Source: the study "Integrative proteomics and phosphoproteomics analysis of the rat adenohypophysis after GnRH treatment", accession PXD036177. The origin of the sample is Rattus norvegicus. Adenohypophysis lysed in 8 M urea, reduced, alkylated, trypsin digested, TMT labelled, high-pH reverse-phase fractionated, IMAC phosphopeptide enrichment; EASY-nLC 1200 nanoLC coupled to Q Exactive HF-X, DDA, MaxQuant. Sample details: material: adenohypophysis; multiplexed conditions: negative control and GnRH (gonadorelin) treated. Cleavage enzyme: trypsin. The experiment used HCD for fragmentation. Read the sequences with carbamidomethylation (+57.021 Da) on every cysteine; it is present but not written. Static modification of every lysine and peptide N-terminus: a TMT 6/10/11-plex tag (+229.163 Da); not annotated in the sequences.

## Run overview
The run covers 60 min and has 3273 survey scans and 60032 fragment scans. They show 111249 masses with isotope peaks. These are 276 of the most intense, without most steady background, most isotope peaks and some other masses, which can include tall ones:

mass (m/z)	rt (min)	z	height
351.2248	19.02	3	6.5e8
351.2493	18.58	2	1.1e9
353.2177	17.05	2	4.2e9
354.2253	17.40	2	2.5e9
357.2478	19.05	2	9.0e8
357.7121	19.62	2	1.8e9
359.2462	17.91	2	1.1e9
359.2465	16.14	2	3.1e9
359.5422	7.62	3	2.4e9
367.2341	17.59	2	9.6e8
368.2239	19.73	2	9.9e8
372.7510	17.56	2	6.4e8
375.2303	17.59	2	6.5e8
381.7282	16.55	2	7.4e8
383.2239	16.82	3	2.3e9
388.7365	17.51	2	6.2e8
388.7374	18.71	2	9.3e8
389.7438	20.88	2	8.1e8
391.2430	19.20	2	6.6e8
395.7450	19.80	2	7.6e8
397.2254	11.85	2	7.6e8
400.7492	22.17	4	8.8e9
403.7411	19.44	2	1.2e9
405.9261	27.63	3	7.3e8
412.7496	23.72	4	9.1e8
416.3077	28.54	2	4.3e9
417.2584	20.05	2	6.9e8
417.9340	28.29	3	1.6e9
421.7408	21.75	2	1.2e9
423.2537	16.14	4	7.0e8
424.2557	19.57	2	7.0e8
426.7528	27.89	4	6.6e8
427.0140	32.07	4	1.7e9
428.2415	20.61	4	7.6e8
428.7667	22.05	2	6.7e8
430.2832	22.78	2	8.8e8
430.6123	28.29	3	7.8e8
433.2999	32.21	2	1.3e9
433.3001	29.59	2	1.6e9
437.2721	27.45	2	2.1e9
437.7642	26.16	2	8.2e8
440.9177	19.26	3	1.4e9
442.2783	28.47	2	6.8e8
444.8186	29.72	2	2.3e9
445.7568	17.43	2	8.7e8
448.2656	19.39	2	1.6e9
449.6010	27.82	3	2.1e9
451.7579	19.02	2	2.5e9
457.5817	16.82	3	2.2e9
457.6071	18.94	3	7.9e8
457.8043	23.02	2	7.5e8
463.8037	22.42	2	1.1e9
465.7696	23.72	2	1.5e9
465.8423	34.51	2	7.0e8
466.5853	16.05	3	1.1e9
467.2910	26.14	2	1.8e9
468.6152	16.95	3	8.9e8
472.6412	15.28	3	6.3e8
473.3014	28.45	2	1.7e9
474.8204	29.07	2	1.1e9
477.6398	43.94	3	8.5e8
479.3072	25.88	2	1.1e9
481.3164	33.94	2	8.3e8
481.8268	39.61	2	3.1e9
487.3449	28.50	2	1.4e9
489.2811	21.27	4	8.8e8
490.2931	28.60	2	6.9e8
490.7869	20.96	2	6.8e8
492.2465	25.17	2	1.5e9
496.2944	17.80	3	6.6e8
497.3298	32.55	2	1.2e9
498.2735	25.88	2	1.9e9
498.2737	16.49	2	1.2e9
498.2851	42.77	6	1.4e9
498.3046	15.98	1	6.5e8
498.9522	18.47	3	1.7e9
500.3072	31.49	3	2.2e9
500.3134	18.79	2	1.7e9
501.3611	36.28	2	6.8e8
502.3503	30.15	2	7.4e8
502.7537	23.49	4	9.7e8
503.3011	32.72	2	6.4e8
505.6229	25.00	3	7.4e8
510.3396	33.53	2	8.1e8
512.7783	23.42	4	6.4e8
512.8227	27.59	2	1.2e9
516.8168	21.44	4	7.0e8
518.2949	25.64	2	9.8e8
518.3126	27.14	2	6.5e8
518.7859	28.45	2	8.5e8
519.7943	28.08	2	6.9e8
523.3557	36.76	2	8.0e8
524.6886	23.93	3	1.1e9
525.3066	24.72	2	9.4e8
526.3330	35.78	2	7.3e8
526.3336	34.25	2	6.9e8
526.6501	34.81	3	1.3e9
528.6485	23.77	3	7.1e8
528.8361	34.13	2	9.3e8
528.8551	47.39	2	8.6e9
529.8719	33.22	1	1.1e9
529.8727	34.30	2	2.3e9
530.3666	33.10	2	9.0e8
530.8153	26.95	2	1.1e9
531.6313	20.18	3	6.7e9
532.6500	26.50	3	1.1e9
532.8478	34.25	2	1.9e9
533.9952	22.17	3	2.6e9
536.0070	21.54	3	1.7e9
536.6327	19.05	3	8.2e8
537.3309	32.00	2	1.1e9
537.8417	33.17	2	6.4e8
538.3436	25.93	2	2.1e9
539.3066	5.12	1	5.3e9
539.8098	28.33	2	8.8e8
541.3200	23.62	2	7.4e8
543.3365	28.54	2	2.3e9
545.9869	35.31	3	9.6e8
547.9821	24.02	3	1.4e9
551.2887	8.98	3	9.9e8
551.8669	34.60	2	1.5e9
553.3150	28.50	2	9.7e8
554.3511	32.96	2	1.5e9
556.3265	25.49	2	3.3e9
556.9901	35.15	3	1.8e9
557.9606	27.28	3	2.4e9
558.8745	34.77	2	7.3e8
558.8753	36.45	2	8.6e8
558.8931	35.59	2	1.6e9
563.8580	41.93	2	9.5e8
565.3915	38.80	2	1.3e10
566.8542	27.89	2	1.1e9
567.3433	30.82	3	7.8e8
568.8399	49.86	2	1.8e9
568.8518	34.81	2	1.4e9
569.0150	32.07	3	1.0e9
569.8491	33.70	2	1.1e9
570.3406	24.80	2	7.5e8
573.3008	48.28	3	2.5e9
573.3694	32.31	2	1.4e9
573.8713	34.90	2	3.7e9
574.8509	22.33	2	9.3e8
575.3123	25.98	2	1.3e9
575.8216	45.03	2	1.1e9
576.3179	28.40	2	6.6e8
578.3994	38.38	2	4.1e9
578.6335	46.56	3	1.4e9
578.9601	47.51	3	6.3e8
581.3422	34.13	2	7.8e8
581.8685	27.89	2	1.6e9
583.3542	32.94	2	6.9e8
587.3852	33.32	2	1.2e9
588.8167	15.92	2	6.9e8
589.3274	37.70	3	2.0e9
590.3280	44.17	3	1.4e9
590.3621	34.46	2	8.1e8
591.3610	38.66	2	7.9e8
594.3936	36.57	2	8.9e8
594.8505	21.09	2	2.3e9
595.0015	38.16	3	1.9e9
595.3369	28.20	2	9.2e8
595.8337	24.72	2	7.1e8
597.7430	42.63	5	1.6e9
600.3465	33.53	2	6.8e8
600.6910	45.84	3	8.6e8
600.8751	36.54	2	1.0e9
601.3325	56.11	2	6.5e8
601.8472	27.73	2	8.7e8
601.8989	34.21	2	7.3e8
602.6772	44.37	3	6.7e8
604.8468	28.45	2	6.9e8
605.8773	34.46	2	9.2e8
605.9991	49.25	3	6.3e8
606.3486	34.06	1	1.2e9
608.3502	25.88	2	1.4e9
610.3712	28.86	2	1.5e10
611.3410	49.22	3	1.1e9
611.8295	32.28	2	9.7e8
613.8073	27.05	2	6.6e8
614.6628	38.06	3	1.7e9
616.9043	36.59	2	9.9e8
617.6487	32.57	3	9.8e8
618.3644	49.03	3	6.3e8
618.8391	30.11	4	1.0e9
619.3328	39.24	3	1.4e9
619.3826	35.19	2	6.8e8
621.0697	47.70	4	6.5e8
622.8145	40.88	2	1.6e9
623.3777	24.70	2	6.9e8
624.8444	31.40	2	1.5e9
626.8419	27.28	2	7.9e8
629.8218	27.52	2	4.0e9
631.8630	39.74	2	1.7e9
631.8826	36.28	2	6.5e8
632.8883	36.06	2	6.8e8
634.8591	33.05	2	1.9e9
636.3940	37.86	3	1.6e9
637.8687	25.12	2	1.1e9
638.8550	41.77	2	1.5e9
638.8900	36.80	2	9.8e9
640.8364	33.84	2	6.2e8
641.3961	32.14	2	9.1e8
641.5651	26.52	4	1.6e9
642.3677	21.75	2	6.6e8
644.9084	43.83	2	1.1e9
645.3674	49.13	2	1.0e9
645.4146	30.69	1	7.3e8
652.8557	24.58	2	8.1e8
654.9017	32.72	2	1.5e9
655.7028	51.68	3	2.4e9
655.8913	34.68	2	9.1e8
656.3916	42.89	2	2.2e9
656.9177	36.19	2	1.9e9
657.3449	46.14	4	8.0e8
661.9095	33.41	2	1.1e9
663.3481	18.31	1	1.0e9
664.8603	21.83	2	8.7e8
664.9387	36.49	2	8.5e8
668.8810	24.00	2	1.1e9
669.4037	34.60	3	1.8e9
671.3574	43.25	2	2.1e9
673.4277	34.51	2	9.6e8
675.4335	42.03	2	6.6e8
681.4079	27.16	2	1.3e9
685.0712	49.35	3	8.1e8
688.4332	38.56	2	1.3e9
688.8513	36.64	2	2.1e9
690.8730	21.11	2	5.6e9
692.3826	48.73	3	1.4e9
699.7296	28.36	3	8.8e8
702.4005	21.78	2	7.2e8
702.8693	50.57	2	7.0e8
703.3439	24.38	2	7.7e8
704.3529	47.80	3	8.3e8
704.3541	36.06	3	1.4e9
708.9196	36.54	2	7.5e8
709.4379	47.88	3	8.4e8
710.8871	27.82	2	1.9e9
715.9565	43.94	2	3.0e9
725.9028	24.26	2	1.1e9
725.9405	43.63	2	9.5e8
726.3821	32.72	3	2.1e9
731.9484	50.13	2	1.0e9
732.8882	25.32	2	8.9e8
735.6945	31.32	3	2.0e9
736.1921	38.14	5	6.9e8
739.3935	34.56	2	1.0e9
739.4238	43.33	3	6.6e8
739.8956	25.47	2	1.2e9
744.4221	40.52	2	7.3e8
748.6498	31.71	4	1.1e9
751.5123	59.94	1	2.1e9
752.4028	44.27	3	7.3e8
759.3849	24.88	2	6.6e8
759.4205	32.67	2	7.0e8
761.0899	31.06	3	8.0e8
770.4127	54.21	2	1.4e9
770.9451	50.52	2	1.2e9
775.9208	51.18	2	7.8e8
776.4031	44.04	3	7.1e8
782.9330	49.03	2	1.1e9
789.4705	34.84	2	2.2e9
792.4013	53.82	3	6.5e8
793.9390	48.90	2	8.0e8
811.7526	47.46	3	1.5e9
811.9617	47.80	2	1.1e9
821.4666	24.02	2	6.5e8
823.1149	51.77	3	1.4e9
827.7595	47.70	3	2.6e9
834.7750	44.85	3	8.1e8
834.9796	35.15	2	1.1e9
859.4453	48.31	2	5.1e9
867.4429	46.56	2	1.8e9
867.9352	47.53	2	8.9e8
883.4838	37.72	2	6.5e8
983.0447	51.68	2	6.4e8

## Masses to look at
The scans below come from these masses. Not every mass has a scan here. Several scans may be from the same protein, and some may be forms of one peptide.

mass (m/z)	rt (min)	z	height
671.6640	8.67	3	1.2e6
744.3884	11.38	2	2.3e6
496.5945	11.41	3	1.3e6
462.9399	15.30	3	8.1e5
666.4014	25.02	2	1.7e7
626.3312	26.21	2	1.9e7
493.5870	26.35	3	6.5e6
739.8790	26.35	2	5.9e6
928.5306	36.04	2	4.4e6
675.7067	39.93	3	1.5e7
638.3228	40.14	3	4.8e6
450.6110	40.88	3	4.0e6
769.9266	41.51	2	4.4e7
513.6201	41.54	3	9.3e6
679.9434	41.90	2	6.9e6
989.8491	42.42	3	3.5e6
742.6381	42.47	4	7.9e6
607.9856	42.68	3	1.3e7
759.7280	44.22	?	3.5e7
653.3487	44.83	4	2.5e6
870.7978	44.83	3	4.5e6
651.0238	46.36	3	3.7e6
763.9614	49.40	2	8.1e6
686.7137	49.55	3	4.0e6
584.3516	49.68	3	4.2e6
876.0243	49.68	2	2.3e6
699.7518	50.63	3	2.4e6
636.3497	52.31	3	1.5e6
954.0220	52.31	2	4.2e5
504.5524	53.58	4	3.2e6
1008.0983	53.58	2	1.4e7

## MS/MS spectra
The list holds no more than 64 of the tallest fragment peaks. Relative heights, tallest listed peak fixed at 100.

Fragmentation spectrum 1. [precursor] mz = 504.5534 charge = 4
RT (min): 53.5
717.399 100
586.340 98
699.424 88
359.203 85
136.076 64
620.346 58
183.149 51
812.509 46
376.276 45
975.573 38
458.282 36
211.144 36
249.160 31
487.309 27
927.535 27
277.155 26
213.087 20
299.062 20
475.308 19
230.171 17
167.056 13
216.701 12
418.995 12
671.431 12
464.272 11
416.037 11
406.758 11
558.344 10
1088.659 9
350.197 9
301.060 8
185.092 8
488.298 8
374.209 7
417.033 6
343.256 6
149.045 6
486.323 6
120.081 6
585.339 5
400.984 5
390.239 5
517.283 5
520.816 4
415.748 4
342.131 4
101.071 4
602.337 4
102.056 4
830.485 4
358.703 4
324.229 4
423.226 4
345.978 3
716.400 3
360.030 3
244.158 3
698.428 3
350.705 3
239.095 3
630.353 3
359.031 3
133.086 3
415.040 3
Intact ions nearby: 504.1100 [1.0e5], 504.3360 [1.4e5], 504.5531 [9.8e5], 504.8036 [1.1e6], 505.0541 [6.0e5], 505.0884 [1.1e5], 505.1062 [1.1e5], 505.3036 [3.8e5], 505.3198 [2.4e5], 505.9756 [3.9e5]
Peak annotations:
* 376.28 = y1+ +K
* 620.35 = y3+ +DE
* 717.40 = y4+ +P
* 359.20 = y4++
* 830.49 = y5+ +L
* 415.75 = y5++
* 927.54 = y6+ +P
* 464.27 = y6++
* 520.82 = y7++ +I
* 343.26 = b1+ +L
* 458.28 = b2+ +D
* 586.34 = b3+ +Q
* 699.42 = b4+ +L
* 812.51 = b5+ +I
* 975.57 = b6+ +Y
* 1088.66 = b7+ +I
* 487.31 = y2-H2O+
* 488.30 = y2-NH3+
* 244.16 = y2-H2O++
* 602.34 = y3-H2O+
* 350.20 = y4-H2O++
* 558.34 = a3+
* 671.43 = a4+
* 183.15 = int(IP-CO)
* 185.09 = int(PD-CO)
* 211.14 = int(IP)
* 213.09 = int(PD)
* 249.16 = int(IY-CO)
* 277.16 = int(IY)
* 324.23 = int(IPL)
* 342.13 = int(PDE)
* 374.21 = int(YIP)
* 390.24 = int(LIY)
* 423.23 = int(PLPD)
* 101.07 = Imm-Q
* 102.06 = Imm-E
* 136.08 = Imm-Y
* 230.17 = cleaved tag
Peptide: LDQLIYIPLPDEK (high, 99%)

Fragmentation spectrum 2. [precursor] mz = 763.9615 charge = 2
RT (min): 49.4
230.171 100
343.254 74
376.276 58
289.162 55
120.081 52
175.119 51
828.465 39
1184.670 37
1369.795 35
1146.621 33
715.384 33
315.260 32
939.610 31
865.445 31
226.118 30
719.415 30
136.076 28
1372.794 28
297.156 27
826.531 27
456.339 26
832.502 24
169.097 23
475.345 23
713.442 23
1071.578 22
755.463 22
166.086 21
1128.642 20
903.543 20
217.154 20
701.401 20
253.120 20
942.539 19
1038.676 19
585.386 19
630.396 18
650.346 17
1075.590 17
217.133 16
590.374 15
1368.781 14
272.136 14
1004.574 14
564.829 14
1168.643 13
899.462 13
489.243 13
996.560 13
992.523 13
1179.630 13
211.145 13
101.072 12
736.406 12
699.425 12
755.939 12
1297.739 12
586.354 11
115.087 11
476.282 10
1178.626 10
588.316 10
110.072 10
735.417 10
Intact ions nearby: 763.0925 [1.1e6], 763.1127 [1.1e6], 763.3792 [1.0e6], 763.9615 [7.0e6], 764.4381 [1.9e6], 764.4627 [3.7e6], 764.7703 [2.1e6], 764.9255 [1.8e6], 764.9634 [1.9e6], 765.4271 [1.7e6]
Peak annotations:
* 175.12 = y1+ +R
* 289.16 = y2+ +N
* 489.24 = y4+ +AE
* 588.32 = y5+ +V
* 701.40 = y6+ +L
* 942.54 = y8+ +QI
* 1071.58 = y9+ +E
* 1184.67 = y10+ +L
* 343.25 = b1+ +L
* 456.34 = b2+ +L
* 585.39 = b3+ +E
* 713.44 = b4+ +Q
* 826.53 = b5+ +I
* 939.61 = b6+ +L
* 1038.68 = b7+ +V
* 272.14 = y2-NH3+
* 315.26 = a1+
* 101.07 = Imm-Q
* 230.17 = cleaved tag
Peptide: LLEQILVAENR (high, 99%)

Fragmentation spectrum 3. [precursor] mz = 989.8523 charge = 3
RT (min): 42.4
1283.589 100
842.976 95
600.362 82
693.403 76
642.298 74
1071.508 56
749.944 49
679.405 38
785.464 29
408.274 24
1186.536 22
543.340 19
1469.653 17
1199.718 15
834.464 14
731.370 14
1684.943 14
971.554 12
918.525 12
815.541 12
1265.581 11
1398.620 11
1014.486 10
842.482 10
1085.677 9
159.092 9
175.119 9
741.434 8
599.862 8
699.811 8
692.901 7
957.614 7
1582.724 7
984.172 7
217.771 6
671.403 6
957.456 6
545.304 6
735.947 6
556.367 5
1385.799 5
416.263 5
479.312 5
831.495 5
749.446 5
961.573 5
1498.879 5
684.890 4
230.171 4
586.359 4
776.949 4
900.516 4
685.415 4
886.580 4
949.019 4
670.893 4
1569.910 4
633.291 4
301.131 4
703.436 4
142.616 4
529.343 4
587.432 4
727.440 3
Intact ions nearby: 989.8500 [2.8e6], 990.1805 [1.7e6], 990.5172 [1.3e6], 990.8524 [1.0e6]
Peak annotations:
* 175.12 = y1+ +R
* 416.26 = y3+ +QI
* 545.30 = y4+ +E
* 731.37 = y6+ +GE
* 1014.49 = y9+ +GPE
* 1071.51 = y10+ +G
* 1186.54 = y11+ +N[Deamidated]
* 1283.59 = y12+ +P
* 642.30 = y12++
* 1398.62 = y13+ +D
* 699.81 = y13++
* 1469.65 = y14+ +A
* 1582.72 = y15+ +L
* 587.43 = b1+ +K
* 815.54 = b3+ +ID
* 408.27 = b3++
* 886.58 = b4+ +A
* 957.61 = b5+ +A
* 479.31 = b5++
* 1085.68 = b6+ +Q
* 543.34 = b6++
* 1199.72 = b7+ +N
* 600.36 = b7++
* 1385.80 = b8+ +W
* 693.40 = b8++
* 1498.88 = b9+ +L
* 749.94 = b9++
* 1569.91 = b10+ +A
* 785.46 = b10++
* 1684.94 = b11+ +D
* 842.98 = b11++
* 949.02 = b13++ +PN[Deamidated]
* 1265.58 = y12-H2O+
* 633.29 = y12-H2O++
* 684.89 = b8-NH3++
* 741.43 = b9-NH3++
* 776.95 = b10-NH3++
* 834.46 = b11-NH3++
* 984.17 = p-NH3+++
* 301.13 = int(NW)
* 159.09 = Imm-W
* 230.17 = cleaved tag
Peptide: KIDAAQNWLADPN[Deamidated]GGPEGEEQIR (high, 99%)

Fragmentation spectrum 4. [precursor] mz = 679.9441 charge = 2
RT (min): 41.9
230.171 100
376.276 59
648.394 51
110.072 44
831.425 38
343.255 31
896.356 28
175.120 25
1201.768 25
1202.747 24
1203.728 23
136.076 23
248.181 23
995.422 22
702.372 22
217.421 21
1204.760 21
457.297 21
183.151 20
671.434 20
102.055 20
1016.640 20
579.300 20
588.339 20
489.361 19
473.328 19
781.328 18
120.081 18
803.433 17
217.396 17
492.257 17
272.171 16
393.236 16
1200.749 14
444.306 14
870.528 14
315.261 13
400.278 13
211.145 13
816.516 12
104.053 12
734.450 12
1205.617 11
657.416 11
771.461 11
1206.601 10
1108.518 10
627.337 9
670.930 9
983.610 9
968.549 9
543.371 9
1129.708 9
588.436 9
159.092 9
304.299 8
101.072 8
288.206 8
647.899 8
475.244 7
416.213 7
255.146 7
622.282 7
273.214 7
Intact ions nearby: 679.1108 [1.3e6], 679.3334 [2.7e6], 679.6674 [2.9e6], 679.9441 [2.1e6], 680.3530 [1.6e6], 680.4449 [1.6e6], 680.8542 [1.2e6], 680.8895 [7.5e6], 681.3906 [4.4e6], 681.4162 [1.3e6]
Peak annotations:
* 376.28 = y1+ +K
* 489.36 = y2+ +L
* 588.44 = y3+ +V
* 816.52 = y5+ +NN
* 1016.64 = y7+ +TV
* 343.26 = b1+ +L
* 444.31 = b2+ +T
* 543.37 = b3+ +V
* 657.42 = b4+ +N
* 771.46 = b5+ +N
* 870.53 = b6+ +V
* 983.61 = b7+ +L
* 315.26 = a1+
* 670.93 = p-H2O++
* 671.43 = p-NH3++
* 230.17 = cleaved tag
Peptide: LTVNNVLK (high, 99%)
Likely interfering peptide: GIGMNEPLVDCEGYPR, charge 3, m/z 679.33; its peaks: y1+ 175.12, y2+ 272.17, b2+ 400.28, b3+ 457.30, y4+ 492.26, b4+ 588.34, y6+ 781.33, b6+ 831.43, y7+ 896.36, y9+ 1108.52

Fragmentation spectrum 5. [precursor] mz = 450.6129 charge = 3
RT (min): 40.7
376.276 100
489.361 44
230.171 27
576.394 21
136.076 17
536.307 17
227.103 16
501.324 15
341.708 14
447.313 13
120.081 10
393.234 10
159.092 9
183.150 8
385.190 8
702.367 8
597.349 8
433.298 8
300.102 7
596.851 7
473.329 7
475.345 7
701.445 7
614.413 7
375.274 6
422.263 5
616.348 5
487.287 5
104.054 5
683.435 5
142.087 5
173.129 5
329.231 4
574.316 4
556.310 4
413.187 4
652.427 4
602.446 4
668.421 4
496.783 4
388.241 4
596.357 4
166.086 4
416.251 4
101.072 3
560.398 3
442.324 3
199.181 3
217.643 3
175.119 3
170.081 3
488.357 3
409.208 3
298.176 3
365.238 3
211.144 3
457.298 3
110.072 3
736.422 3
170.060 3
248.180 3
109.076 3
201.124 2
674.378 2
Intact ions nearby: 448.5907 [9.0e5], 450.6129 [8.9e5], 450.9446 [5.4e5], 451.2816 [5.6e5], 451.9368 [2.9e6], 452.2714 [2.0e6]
Peak annotations:
* 376.28 = y1+ +K
* 536.31 = y2+ +C
* 736.42 = y4+ +SL
* 388.24 = b2+ +TG
* 501.32 = b3+ +I
* 614.41 = b4+ +I
* 701.45 = b5+ +S
* 416.25 = y5-H2O++
* 683.44 = b5-H2O+
* 473.33 = a3+
* 230.17 = cleaved tag
Peptide: TGIISLCK (high, 99%)

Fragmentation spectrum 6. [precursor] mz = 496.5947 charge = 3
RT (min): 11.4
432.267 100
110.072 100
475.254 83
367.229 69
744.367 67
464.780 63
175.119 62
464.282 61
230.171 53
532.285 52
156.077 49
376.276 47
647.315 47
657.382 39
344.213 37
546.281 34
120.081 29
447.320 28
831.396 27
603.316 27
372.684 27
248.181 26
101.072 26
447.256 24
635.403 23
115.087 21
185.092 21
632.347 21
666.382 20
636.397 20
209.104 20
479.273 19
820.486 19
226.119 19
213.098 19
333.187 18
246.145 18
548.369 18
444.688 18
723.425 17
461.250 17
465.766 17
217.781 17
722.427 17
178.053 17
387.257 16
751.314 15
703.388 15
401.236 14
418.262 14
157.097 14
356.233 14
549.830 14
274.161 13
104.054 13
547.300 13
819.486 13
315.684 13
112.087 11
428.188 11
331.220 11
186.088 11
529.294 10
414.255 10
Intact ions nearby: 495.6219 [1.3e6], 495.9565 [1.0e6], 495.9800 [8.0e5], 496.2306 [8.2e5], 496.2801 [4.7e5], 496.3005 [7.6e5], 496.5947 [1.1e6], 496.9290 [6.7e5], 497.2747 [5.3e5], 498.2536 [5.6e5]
Peak annotations:
* 175.12 = y1+ +R
* 333.19 = y3+ +AS
* 461.25 = y4+ +Q
* 532.29 = y5+ +A
* 647.32 = y6+ +D
* 744.37 = y7+ +P
* 372.68 = y7++
* 831.40 = y8+ +S
* 331.22 = b1+ +T
* 432.27 = b2+ +T
* 657.38 = b4+ +PQ
* 414.26 = b2-H2O+
* 101.07 = Imm-Q
* 112.09 = Imm-R-NH3
* 230.17 = cleaved tag
Peptide: TTPQSPDAQASR (high, 99%)

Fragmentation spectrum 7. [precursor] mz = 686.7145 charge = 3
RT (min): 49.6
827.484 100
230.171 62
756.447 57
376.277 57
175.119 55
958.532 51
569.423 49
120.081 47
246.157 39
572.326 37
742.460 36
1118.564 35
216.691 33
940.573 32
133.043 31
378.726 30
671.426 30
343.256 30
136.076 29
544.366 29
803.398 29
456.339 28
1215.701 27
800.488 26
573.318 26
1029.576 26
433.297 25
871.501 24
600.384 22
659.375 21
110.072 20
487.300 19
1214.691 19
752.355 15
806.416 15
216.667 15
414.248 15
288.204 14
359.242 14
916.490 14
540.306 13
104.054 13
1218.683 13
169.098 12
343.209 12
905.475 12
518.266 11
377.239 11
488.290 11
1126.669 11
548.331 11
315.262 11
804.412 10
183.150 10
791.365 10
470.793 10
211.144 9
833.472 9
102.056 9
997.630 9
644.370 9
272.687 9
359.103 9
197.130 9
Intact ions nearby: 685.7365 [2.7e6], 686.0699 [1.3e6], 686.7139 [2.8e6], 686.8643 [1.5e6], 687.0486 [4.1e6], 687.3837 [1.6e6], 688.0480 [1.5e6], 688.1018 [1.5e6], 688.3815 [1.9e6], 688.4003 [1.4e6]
Peak annotations:
* 175.12 = y1+ +R
* 288.20 = y2+ +I
* 359.24 = y3+ +A
* 487.30 = y4+ +Q
* 600.38 = y5+ +L
* 671.43 = y6+ +A
* 742.46 = y7+ +A
* 871.50 = y8+ +E
* 958.53 = y9+ +S
* 1118.56 = y10+ +C
* 572.33 = b4+
* 756.45 = b6+ +LA
* 827.48 = b7+ +A
* 940.57 = b8+ +L
* 102.06 = Imm-E
* 133.04 = Imm-C(cam)
* 230.17 = cleaved tag
Peptide: VGADLAALCSEAALQAIR (high, 99%)

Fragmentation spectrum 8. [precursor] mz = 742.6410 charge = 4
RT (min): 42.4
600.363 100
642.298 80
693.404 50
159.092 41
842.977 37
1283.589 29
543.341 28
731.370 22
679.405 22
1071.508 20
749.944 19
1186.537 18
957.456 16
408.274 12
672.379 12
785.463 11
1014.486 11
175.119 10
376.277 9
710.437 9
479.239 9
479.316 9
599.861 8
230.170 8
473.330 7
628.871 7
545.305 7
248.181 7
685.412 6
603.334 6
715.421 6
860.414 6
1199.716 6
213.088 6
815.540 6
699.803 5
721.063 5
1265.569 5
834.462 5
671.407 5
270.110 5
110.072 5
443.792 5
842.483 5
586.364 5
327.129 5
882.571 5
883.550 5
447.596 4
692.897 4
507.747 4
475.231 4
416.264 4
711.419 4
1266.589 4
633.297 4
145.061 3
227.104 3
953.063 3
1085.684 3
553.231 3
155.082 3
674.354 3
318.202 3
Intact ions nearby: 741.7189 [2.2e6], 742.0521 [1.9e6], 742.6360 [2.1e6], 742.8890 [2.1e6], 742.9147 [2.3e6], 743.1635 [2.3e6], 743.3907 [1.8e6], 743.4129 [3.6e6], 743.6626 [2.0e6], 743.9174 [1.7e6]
Same neutral mass as scan 3, in a different charge state and at about the same time. Shared peaks include scan 3's y3+, y4+, y6+, y9+, y10+, y11+, y12+ and y12++.
Peak annotations:
* 175.12 = y1+ +R
* 416.26 = y3+ +QI
* 545.31 = y4+ +E
* 674.35 = y5+ +E
* 731.37 = y6+ +G
* 860.41 = y7+ +E
* 479.24 = y8++ +P
* 1014.49 = y9+ +G
* 507.75 = y9++
* 1071.51 = y10+ +G
* 1186.54 = y11+ +N[Deamidated]
* 1283.59 = y12+ +P
* 642.30 = y12++
* 815.54 = b3+ +KID
* 408.27 = b3++
* 443.79 = b4++ +A
* 479.32 = b5++ +A
* 1085.68 = b6+ +Q
* 543.34 = b6++
* 1199.72 = b7+ +N
* 600.36 = b7++
* 693.40 = b8++ +W
* 749.94 = b9++ +L
* 785.46 = b10++ +A
* 842.98 = b11++ +D
* 1265.57 = y12-H2O+
* 633.30 = y12-H2O++
* 834.46 = b11-NH3++
* 155.08 = int(GP)
* 213.09 = int(DP)
* 227.10 = int(PE)
* 270.11 = int(PN[Deamidated]G)
* 327.13 = int(PN[Deamidated]GG)
* 553.23 = int(PN[Deamidated]GGPE)
* 159.09 = Imm-W
* 230.17 = cleaved tag
Peptide: KIDAAQNWLADPN[Deamidated]GGPEGEEQIR (high, 99%)

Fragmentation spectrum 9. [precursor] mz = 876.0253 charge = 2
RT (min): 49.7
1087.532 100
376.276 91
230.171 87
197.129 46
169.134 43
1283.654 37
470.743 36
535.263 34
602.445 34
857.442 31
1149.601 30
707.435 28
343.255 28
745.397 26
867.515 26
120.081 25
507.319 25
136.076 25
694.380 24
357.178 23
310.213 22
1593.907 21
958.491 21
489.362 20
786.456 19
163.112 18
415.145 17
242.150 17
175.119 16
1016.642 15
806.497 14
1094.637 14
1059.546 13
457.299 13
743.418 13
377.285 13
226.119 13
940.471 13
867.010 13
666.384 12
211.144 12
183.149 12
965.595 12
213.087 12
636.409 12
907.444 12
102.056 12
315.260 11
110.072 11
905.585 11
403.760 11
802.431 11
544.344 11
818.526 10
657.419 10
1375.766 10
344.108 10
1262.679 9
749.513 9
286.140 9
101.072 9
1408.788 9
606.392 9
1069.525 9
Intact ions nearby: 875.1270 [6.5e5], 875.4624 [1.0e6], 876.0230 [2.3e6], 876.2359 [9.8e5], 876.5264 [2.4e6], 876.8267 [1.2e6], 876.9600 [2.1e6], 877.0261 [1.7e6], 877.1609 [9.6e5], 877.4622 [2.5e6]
Peak annotations:
* 376.28 = y1+ +K
* 489.36 = y2+ +I
* 602.45 = y3+ +I
* 818.53 = y5+ +TD
* 965.60 = y6+ +F
* 1094.64 = y7+ +E
* 1408.79 = y10+ +NSI
* 343.26 = b1+ +L
* 457.30 = b2+ +N
* 657.42 = b4+ +SI
* 786.46 = b5+ +E
* 1149.60 = b8+ +FTD
* 1262.68 = b9+ +I
* 1375.77 = b10+ +I
* 315.26 = a1+
* 867.01 = p-H2O++
* 867.52 = p-NH3++
* 102.06 = Imm-E
* 120.08 = Imm-F
* 230.17 = cleaved tag
Peptide: LNSIEFTDIIK (high, 99%)

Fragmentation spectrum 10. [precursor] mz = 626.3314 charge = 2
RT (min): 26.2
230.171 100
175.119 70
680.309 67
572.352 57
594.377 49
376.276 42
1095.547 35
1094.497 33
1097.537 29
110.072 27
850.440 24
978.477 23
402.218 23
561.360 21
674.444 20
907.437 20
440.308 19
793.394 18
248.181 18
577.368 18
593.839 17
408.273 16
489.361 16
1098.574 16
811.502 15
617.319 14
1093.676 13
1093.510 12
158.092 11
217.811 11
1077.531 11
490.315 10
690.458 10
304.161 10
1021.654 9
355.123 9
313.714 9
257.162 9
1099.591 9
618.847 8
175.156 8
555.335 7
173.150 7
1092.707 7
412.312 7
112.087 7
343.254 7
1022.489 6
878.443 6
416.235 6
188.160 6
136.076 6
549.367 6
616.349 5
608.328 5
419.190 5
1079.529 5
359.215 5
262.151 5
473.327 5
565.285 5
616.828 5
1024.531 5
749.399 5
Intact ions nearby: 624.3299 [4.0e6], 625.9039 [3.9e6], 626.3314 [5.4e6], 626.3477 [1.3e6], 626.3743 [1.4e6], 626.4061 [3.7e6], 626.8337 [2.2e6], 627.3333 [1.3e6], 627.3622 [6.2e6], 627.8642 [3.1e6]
Peak annotations:
* 175.12 = y1+ +R
* 572.35 = y5+
* 850.44 = y7+ +YD
* 402.22 = b2+ +GD
* 565.29 = b3+ +Y
* 680.31 = b4+ +D
* 793.39 = b5+ +L
* 907.44 = b6+ +N
* 978.48 = b7+ +A
* 158.09 = y1-NH3+
* 257.16 = y2-NH3+
* 112.09 = Imm-R-NH3
* 136.08 = Imm-Y
* 230.17 = cleaved tag
Peptide: GDYDLNAVR (high, 99%)

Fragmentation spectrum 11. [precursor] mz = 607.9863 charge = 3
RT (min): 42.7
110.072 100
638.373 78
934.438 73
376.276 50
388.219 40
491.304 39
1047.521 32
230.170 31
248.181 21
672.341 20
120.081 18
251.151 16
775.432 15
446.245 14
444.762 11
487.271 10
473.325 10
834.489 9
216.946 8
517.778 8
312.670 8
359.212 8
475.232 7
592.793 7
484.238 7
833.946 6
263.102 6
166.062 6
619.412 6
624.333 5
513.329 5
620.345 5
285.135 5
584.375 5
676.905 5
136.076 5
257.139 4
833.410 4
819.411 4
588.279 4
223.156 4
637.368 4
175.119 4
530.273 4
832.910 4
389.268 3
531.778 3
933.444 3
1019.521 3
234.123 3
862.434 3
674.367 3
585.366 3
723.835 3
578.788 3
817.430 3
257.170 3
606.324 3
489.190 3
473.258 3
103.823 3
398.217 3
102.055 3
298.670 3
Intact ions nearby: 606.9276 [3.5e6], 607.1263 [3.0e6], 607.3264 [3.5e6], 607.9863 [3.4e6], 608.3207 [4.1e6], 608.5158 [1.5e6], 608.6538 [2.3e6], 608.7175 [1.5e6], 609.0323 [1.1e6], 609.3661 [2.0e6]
Peak annotations:
* 376.28 = y1+ +K
* 491.30 = y2+ +D
* 638.37 = y3+ +F
* 775.43 = y4+ +H
* 388.22 = y4++
* 444.76 = y5++ +L
* 359.21 = b1+ +E
* 446.25 = b2+ +S
* 672.34 = b4+ +PE
* 819.41 = b5+ +F
* 934.44 = b6+ +D
* 1047.52 = b7+ +L
* 592.79 = b8++ +H
* 723.84 = b10++ +FD
* 1019.52 = a7+
* 223.16 = int(LH-CO)
* 251.15 = int(LH)
* 257.14 = int(HF-CO)
* 263.10 = int(FD)
* 285.14 = int(HF)
* 398.22 = int(LHF)
* 102.06 = Imm-E
* 110.07 = Imm-H
* 120.08 = Imm-F
* 230.17 = cleaved tag
Peptide: ESPEFDLHFDK (high, 99%)

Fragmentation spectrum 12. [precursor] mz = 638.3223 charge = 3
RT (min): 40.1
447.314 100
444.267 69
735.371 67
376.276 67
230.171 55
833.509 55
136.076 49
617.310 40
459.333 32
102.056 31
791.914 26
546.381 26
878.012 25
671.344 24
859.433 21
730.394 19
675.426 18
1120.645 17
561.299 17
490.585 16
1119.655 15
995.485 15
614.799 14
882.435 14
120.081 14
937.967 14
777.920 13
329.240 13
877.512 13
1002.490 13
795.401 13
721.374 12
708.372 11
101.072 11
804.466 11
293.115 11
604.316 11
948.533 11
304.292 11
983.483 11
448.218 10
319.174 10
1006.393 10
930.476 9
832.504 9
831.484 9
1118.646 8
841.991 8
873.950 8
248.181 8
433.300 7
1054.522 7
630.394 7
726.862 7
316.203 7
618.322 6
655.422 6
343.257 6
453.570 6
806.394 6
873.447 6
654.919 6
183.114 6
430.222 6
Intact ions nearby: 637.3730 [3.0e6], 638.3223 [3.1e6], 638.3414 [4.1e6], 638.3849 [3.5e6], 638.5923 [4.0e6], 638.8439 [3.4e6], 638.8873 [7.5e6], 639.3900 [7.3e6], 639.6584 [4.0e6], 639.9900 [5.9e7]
Peak annotations:
* 319.17 = y3+ +SGR
* 448.22 = y4+ +E
* 561.30 = y5+ +L
* 708.37 = y6+ +F
* 795.40 = y7+ +S
* 882.44 = y8+ +S
* 983.48 = y9+ +T
* 1054.52 = y10+ +A
* 617.31 = b4+
* 730.39 = b5+ +L
* 859.43 = b6+ +E
* 930.48 = b7+ +A
* 102.06 = Imm-E
* 120.08 = Imm-F
* 230.17 = cleaved tag
Peptide: NSGELEATSSFLESGR (high, 99%)
Likely interfering peptide: NAEFDRHEIQIYEEVAK, charge 4, m/z 638.09; its peaks: y1+ 376.28, y2+ 447.31, y3+ 546.38, y4+ 675.43, y5+ 804.47, b5+ 806.39

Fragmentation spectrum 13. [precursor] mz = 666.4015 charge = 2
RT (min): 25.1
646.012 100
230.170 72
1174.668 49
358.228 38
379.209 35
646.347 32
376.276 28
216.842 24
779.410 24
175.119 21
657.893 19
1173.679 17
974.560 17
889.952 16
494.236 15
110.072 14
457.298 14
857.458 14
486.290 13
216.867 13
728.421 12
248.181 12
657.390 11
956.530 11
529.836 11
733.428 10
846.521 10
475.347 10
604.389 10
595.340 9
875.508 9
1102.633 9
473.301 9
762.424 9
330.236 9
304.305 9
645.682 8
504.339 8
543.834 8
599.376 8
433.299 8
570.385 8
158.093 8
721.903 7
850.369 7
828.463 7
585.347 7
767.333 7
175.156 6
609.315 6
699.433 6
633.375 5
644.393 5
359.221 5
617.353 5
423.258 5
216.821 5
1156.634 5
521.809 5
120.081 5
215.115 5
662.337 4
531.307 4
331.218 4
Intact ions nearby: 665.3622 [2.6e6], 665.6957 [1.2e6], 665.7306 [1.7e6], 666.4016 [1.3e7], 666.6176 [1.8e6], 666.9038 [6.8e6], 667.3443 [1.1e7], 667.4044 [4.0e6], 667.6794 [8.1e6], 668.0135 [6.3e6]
Peak annotations:
* 376.28 = y1+ +K
* 433.30 = y2+ +G
* 504.34 = y3+ +A
* 633.38 = y4+ +E
* 762.42 = y5+ +E
* 875.51 = y6+ +I
* 974.56 = y7+ +V
* 358.23 = b1+ +Q
* 457.30 = b2+ +V
* 570.39 = b3+ +I
* 699.43 = b4+ +E
* 828.46 = b5+ +E
* 956.53 = b7+ +AG
* 330.24 = a1+
* 657.39 = p-H2O++
* 657.89 = p-NH3++
* 230.17 = cleaved tag
Peptide: QVIEEAGK (high, 99%)

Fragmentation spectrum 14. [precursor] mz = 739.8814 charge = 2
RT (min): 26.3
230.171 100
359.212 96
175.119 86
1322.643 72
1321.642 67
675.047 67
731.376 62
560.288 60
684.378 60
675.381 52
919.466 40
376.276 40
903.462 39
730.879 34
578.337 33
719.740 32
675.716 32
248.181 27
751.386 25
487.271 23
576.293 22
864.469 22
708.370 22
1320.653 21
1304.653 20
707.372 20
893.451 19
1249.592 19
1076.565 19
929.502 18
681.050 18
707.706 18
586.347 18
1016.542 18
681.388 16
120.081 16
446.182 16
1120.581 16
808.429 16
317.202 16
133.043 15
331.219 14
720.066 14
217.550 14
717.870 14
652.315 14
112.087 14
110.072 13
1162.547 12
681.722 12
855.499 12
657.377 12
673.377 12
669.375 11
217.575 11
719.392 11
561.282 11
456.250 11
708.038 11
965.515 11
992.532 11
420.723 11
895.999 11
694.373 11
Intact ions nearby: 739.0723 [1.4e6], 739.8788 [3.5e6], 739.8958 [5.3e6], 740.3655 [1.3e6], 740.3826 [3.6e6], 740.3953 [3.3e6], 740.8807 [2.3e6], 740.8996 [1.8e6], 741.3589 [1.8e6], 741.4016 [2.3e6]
Peak annotations:
* 175.12 = y1+ +R
* 576.29 = y4+ +ICQ
* 919.47 = y7+ +LTE
* 1162.55 = y10+ +GAD
* 317.20 = b1+ +S
* 560.29 = b4+ +GAD
* 673.38 = b5+ +L
* 903.46 = b7+ +TE
* 1016.54 = b8+ +I
* 446.18 = y3-NH3+
* 730.88 = p-H2O++
* 112.09 = Imm-R-NH3
* 133.04 = Imm-C(cam)
* 230.17 = cleaved tag
Peptide: SGADLTEICQR (high, 99%)

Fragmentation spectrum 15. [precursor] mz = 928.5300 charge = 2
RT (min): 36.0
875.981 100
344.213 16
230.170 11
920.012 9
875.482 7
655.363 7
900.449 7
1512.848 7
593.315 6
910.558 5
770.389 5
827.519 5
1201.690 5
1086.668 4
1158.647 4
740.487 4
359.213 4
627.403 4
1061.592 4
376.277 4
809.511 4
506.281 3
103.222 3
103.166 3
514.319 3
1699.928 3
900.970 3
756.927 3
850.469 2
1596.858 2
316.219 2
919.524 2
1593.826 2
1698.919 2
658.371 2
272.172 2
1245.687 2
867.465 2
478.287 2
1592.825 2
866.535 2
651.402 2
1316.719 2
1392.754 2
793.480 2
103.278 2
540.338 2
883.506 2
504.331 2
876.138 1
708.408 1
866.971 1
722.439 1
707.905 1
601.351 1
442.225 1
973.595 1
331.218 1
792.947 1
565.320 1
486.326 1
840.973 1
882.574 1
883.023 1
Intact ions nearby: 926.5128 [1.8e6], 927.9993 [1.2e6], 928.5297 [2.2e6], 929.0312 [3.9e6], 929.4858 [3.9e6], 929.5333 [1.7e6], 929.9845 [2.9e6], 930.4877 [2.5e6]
Peak annotations: nothing assigned
Peptide: unknown

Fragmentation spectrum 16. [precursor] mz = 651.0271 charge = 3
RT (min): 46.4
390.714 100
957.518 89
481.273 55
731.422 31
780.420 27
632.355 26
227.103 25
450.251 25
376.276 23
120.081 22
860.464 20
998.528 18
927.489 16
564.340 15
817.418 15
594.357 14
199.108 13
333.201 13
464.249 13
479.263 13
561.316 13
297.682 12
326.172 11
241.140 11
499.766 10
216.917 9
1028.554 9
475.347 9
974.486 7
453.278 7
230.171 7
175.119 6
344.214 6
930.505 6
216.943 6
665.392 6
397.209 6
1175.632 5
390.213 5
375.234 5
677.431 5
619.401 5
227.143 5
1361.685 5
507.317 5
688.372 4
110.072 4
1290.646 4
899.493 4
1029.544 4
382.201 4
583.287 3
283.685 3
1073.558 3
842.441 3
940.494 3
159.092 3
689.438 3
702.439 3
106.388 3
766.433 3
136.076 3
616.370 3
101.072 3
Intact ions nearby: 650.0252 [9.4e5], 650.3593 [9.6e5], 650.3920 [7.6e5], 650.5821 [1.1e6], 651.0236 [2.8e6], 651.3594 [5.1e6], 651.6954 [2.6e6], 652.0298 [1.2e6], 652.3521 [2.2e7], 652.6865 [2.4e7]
Peak annotations:
* 376.28 = y1+ +K
* 507.32 = y2+ +M
* 564.34 = y3+ +G
* 677.43 = y4+ +L
* 632.36 = y9++
* 688.37 = b4+
* 817.42 = b5+ +E
* 930.51 = b6+ +L
* 101.07 = Imm-Q
* 230.17 = cleaved tag
Peptide: LTDEELQTDLGMK (fairly high, 90%)

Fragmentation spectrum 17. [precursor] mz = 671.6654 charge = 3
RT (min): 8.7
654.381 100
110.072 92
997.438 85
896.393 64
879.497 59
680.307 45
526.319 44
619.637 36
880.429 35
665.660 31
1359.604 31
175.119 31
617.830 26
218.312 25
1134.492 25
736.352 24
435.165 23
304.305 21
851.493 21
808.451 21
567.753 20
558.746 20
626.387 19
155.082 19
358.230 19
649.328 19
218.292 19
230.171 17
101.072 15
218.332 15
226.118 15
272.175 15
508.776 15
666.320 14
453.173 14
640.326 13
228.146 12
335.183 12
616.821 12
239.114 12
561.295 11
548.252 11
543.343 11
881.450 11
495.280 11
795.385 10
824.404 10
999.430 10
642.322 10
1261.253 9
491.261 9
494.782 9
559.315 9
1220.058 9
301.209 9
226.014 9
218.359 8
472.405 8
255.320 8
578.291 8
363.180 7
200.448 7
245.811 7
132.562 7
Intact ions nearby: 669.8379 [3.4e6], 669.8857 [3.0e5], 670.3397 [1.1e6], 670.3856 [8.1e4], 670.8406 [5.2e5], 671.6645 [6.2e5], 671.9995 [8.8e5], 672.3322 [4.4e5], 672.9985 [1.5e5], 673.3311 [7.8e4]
Peak annotations:
* 175.12 = y1+ +R
* 491.26 = y4+ +TQS
* 578.29 = y5+ +S
* 649.33 = y6+ +A
* 736.35 = y7+ +S
* 896.39 = y8+ +C
* 997.44 = y9+ +T
* 1134.49 = y10+ +H
* 567.75 = y10++
* 1359.60 = y13+ +PGA
* 680.31 = y13++
* 301.21 = b1+ +A
* 358.23 = b2+ +G
* 526.32 = b4+ +PA
* 654.38 = b5+ +Q
* 808.45 = b7+ +PG
* 879.50 = b8+ +A
* 508.78 = b9++ +H
* 558.75 = y10-H2O++
* 626.39 = a5+
* 851.49 = a8+
* 665.66 = p-H2O+++
* 155.08 = int(GP)
* 226.12 = int(QP)
* 239.11 = int(HT)
* 363.18 = int(PGAH)
* 101.07 = Imm-Q
* 110.07 = Imm-H
* 230.17 = cleaved tag
Peptide: AGPAQPGAHTCSASTQSR (high, 99%)

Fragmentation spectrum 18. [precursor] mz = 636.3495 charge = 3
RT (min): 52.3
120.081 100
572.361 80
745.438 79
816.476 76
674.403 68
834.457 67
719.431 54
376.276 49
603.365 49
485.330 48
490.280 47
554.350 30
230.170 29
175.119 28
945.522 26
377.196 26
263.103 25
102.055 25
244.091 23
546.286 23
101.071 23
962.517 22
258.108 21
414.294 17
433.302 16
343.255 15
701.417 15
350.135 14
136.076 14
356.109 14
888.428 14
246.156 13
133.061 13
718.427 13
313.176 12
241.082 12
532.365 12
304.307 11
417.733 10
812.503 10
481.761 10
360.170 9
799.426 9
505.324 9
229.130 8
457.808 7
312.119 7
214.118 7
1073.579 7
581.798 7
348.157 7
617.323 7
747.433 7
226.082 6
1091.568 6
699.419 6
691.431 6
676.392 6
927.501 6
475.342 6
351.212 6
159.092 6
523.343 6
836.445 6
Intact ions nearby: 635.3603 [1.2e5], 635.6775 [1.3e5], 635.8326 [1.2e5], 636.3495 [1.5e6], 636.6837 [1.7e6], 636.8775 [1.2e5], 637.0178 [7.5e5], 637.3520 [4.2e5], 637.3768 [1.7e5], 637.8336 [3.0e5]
Peak annotations:
* 175.12 = y1+ +R
* 246.16 = y2+ +A
* 377.20 = y3+ +M
* 490.28 = y4+ +L
* 603.37 = y5+ +I
* 674.40 = y6+ +A
* 745.44 = y7+ +A
* 816.48 = y8+ +A
* 945.52 = y9+ +E
* 1073.58 = y10+ +Q
* 343.26 = b1+ +I
* 414.29 = b2+ +A
* 485.33 = b3+ +A
* 572.36 = b4+ +S
* 719.43 = b5+ +F
* 834.46 = b6+ +D
* 962.52 = b7+ +Q
* 1091.57 = b8+ +E
* 229.13 = y2-NH3+
* 360.17 = y3-NH3+
* 927.50 = y9-H2O+
* 554.35 = b4-H2O+
* 701.42 = b5-H2O+
* 691.43 = a5+
* 214.12 = int(AAA)
* 244.09 = int(DQ)
* 258.11 = int(QE)
* 263.10 = int(FD)
* 350.14 = int(SFD)
* 101.07 = Imm-Q
* 102.06 = Imm-E
* 120.08 = Imm-F
* 230.17 = cleaved tag
Peptide: IAASFDQEAAAILMAR (high, 99%)

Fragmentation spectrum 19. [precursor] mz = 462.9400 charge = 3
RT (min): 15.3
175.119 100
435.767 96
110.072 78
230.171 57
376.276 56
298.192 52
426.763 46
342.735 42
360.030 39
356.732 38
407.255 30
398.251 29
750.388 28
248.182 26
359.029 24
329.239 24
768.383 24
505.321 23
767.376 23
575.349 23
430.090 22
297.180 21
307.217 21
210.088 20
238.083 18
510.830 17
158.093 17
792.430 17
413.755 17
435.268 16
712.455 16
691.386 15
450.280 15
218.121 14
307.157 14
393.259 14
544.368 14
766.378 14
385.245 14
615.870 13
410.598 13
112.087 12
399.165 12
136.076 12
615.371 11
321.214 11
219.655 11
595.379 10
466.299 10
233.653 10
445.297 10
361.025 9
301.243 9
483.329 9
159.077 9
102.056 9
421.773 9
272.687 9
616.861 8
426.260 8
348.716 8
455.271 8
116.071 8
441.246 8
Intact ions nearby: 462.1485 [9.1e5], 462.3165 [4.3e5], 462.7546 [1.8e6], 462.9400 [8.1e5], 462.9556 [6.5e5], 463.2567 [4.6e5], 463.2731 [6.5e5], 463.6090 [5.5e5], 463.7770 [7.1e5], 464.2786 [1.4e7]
Peak annotations: nothing assigned
Peptide: no confident match

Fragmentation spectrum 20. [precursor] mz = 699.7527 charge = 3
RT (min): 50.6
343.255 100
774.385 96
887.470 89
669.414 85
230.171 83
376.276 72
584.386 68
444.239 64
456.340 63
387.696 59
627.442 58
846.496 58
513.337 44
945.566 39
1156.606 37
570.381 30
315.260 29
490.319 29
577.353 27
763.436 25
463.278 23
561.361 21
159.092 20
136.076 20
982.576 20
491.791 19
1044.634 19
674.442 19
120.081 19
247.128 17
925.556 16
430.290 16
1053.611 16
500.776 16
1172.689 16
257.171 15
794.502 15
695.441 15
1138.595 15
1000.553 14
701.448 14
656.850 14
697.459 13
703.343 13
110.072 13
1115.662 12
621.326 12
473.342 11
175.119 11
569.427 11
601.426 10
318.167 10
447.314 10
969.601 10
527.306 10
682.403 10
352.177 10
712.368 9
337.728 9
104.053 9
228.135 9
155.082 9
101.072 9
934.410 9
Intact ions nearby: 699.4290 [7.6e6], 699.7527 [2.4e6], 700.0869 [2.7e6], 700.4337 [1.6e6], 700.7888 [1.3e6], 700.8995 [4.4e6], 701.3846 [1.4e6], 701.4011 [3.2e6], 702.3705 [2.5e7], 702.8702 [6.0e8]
Peak annotations:
* 376.28 = y1+ +K
* 513.34 = y2+ +H
* 257.17 = y2++
* 697.46 = y4+ +LA
* 925.56 = y6+ +PM
* 463.28 = y6++
* 982.58 = y7+ +G
* 491.79 = y7++
* 1053.61 = y8+ +A
* 527.31 = y8++
* 343.26 = b1+ +I
* 490.32 = b2+ +F
* 561.36 = b3+ +A
* 674.44 = b4+ +I
* 846.50 = b6+ +GD
* 945.57 = b7+ +V
* 1044.63 = b8+ +V
* 1115.66 = b9+ +A
* 1172.69 = b10+ +G
* 315.26 = a1+
* 228.14 = int(VAG)
* 104.05 = Imm-M
* 110.07 = Imm-H
* 120.08 = Imm-F
* 230.17 = cleaved tag
Peptide: IFAIGDVVAGPMLAHK (high, 99%)

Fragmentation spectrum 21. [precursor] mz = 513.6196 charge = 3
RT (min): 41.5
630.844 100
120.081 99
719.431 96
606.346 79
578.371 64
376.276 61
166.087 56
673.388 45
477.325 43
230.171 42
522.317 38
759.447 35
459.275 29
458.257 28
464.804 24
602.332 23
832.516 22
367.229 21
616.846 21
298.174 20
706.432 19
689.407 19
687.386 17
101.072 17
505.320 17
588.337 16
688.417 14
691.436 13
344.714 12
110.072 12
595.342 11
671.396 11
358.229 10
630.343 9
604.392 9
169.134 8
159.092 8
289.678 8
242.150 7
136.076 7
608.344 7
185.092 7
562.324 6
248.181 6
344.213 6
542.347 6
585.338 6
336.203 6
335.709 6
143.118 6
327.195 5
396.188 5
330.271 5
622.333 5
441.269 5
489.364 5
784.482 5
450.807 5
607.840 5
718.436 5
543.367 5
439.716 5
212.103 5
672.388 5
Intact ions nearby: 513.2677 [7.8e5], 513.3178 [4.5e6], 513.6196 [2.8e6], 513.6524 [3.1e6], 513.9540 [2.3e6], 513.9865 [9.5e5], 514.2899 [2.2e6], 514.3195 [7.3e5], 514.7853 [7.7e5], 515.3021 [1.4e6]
Peak annotations:
* 166.09 = y1+ +F
* 344.21 = b1+ +N
* 458.26 = b2+ +N
* 464.80 = b4++ +LK
* 522.32 = b5++ +D
* 602.33 = b6++ +C
* 630.84 = b7++ +G
* 687.39 = b8++ +L
* 622.33 = b7-NH3++
* 120.08 = Imm-F
* 230.17 = cleaved tag
Peptide: NNLKDCGLF (high, 99%)
Likely interfering peptide: QTFLLQTTK, charge 3, m/z 513.32; its peaks: y1+ 376.28, b2+ 459.28, y2+ 477.33, y3+ 578.37, b3+ 606.35, y4+ 706.43, b4+ 719.43, b5+ 832.52

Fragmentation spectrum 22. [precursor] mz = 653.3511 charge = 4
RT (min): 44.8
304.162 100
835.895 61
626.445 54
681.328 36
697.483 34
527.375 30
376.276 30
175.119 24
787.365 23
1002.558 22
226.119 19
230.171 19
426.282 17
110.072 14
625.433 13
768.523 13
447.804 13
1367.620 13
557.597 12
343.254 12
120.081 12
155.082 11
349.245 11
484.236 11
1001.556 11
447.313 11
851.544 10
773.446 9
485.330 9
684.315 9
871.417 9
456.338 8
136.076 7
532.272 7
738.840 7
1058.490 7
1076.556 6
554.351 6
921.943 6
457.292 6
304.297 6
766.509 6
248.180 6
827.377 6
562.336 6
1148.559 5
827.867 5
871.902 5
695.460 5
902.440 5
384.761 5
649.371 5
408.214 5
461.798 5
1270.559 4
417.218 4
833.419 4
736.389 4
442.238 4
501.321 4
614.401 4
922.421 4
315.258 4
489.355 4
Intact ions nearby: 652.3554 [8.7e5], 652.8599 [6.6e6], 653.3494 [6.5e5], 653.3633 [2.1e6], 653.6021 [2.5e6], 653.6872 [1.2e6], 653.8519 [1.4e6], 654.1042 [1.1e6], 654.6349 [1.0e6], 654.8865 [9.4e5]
Peak annotations:
* 175.12 = y1+ +R
* 304.16 = y2+ +E
* 681.33 = y11++
* 738.84 = y12++ +D
* 787.37 = y13++ +P
* 835.90 = y14++ +P
* 557.60 = y14+++
* 871.42 = y15++ +A
* 921.94 = y16++ +T
* 343.25 = b1+ +L
* 456.34 = b2+ +L
* 527.38 = b3+ +A
* 626.45 = b4+ +V
* 697.48 = b5+ +A
* 768.52 = b6+ +A
* 827.38 = y14-NH3++
* 315.26 = a1+
* 120.08 = Imm-F
* 230.17 = cleaved tag
Peptide: LLAVAATAPPDAPNREEVFDER (high, 99%)

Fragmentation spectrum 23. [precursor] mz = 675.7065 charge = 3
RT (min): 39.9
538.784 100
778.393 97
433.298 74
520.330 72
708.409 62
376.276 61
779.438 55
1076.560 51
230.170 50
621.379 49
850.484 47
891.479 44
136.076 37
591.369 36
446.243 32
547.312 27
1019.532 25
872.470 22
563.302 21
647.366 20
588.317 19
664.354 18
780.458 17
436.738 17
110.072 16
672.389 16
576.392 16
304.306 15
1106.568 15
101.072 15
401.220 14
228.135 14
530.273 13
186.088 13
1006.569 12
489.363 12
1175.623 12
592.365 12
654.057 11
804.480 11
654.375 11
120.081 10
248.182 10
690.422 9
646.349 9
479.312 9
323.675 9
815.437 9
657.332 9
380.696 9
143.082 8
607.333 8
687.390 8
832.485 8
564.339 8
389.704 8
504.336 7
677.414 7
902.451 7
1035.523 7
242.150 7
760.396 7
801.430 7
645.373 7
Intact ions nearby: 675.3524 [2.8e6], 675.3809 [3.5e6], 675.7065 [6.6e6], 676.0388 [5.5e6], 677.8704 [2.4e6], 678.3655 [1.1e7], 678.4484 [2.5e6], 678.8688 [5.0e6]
Peak annotations:
* 376.28 = y1+ +K
* 433.30 = y2+ +G
* 520.33 = y3+ +S
* 621.38 = y4+ +T
* 708.41 = y5+ +S
* 779.44 = y6+ +A
* 850.48 = y7+ +A
* 1006.57 = y9+ +GV
* 563.30 = b3+ +GEF
* 664.35 = b4+ +T
* 778.39 = b5+ +N
* 891.48 = b6+ +L
* 1019.53 = b7+ +Q
* 1076.56 = b8+ +G
* 1175.62 = b9+ +V
* 646.35 = b4-H2O+
* 143.08 = int(AA)
* 186.09 = int(QG)
* 228.14 = int(NL)
* 242.15 = int(LQ)
* 101.07 = Imm-Q
* 120.08 = Imm-F
* 230.17 = cleaved tag
Peptide: GEFTNLQGVAASTSGK (high, 99%)

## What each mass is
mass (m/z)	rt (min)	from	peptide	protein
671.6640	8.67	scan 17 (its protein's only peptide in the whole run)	AGPAQPGAHTCSASTQSR	Epc1 (rests on one peptide)
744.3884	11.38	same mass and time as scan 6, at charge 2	TTPQSPDAQASR	Dgkh
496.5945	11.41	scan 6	TTPQSPDAQASR	Dgkh
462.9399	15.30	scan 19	unassigned	-
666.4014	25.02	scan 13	QVIEEAGK	Dgkh
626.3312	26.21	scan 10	GDYDLNAVR	Rela
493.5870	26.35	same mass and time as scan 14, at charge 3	SGADLTEICQR	Vcp
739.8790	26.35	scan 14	SGADLTEICQR	Vcp
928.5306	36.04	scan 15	unassigned	-
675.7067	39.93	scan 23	GEFTNLQGVAASTSGK	Trim2
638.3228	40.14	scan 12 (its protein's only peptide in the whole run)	NSGELEATSSFLESGR	Terf2ip (rests on one peptide)
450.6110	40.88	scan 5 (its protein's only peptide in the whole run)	TGIISLCK	Dmd (rests on one peptide)
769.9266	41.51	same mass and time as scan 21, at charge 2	NNLKDCGLF	Gnai2 (or a close relative)
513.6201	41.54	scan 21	NNLKDCGLF	Gnai2 (or a close relative)
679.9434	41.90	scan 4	LTVNNVLK	Tfrc
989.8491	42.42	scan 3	KIDAAQNWLADPN[Deamidated]GGPEGEEQIR	Vcl
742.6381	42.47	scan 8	KIDAAQNWLADPN[Deamidated]GGPEGEEQIR	Vcl
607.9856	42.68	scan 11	ESPEFDLHFDK	Exoc1
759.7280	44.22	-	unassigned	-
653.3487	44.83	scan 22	LLAVAATAPPDAPNREEVFDER	Vcl
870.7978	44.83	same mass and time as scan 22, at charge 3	LLAVAATAPPDAPNREEVFDER	Vcl
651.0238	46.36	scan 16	LTDEELQTDLGMK	Sarm1
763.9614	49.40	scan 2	LLEQILVAENR	Sarm1
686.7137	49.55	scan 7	VGADLAALCSEAALQAIR	Vcp
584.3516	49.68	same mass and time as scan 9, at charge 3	LNSIEFTDIIK	Tfrc
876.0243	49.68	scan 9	LNSIEFTDIIK	Tfrc
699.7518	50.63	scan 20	IFAIGDVVAGPMLAHK	Dld
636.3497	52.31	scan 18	IAASFDQEAAAILMAR	Sec23a
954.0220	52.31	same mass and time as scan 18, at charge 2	IAASFDQEAAAILMAR	Sec23a
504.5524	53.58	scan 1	LDQLIYIPLPDEK	Vcp
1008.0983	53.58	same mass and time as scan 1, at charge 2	LDQLIYIPLPDEK	Vcp

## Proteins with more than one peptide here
- Scans 1, 7 and 14: 3 peptides of Transitional endoplasmic reticulum ATPase (Vcp, P46462). These scans cover residues 407-424, 639-651 and 683-693 of its 806 residues.
- Scans 2 and 16: 2 peptides of NAD(+) hydrolase SARM1 (Sarm1, D3ZUM2). These scans cover residues 147-157 and 446-458 of its 724 residues.
- Scans 3, 8 and 22: 2 peptides of Vinculin (Vcl, P85972). These scans cover residues 387-409 and 608-629 of its 1066 residues.
- Scans 4 and 9: 2 peptides of Transferrin receptor protein 1 (Tfrc, Q99376). These scans cover residues 137-147 and 376-383 of its 761 residues.
- Scans 6 and 13: 2 peptides of Diacylglycerol kinase (Dgkh, D3ZSZ6). These scans cover residues 820-827 and 866-877 of its 1404 residues.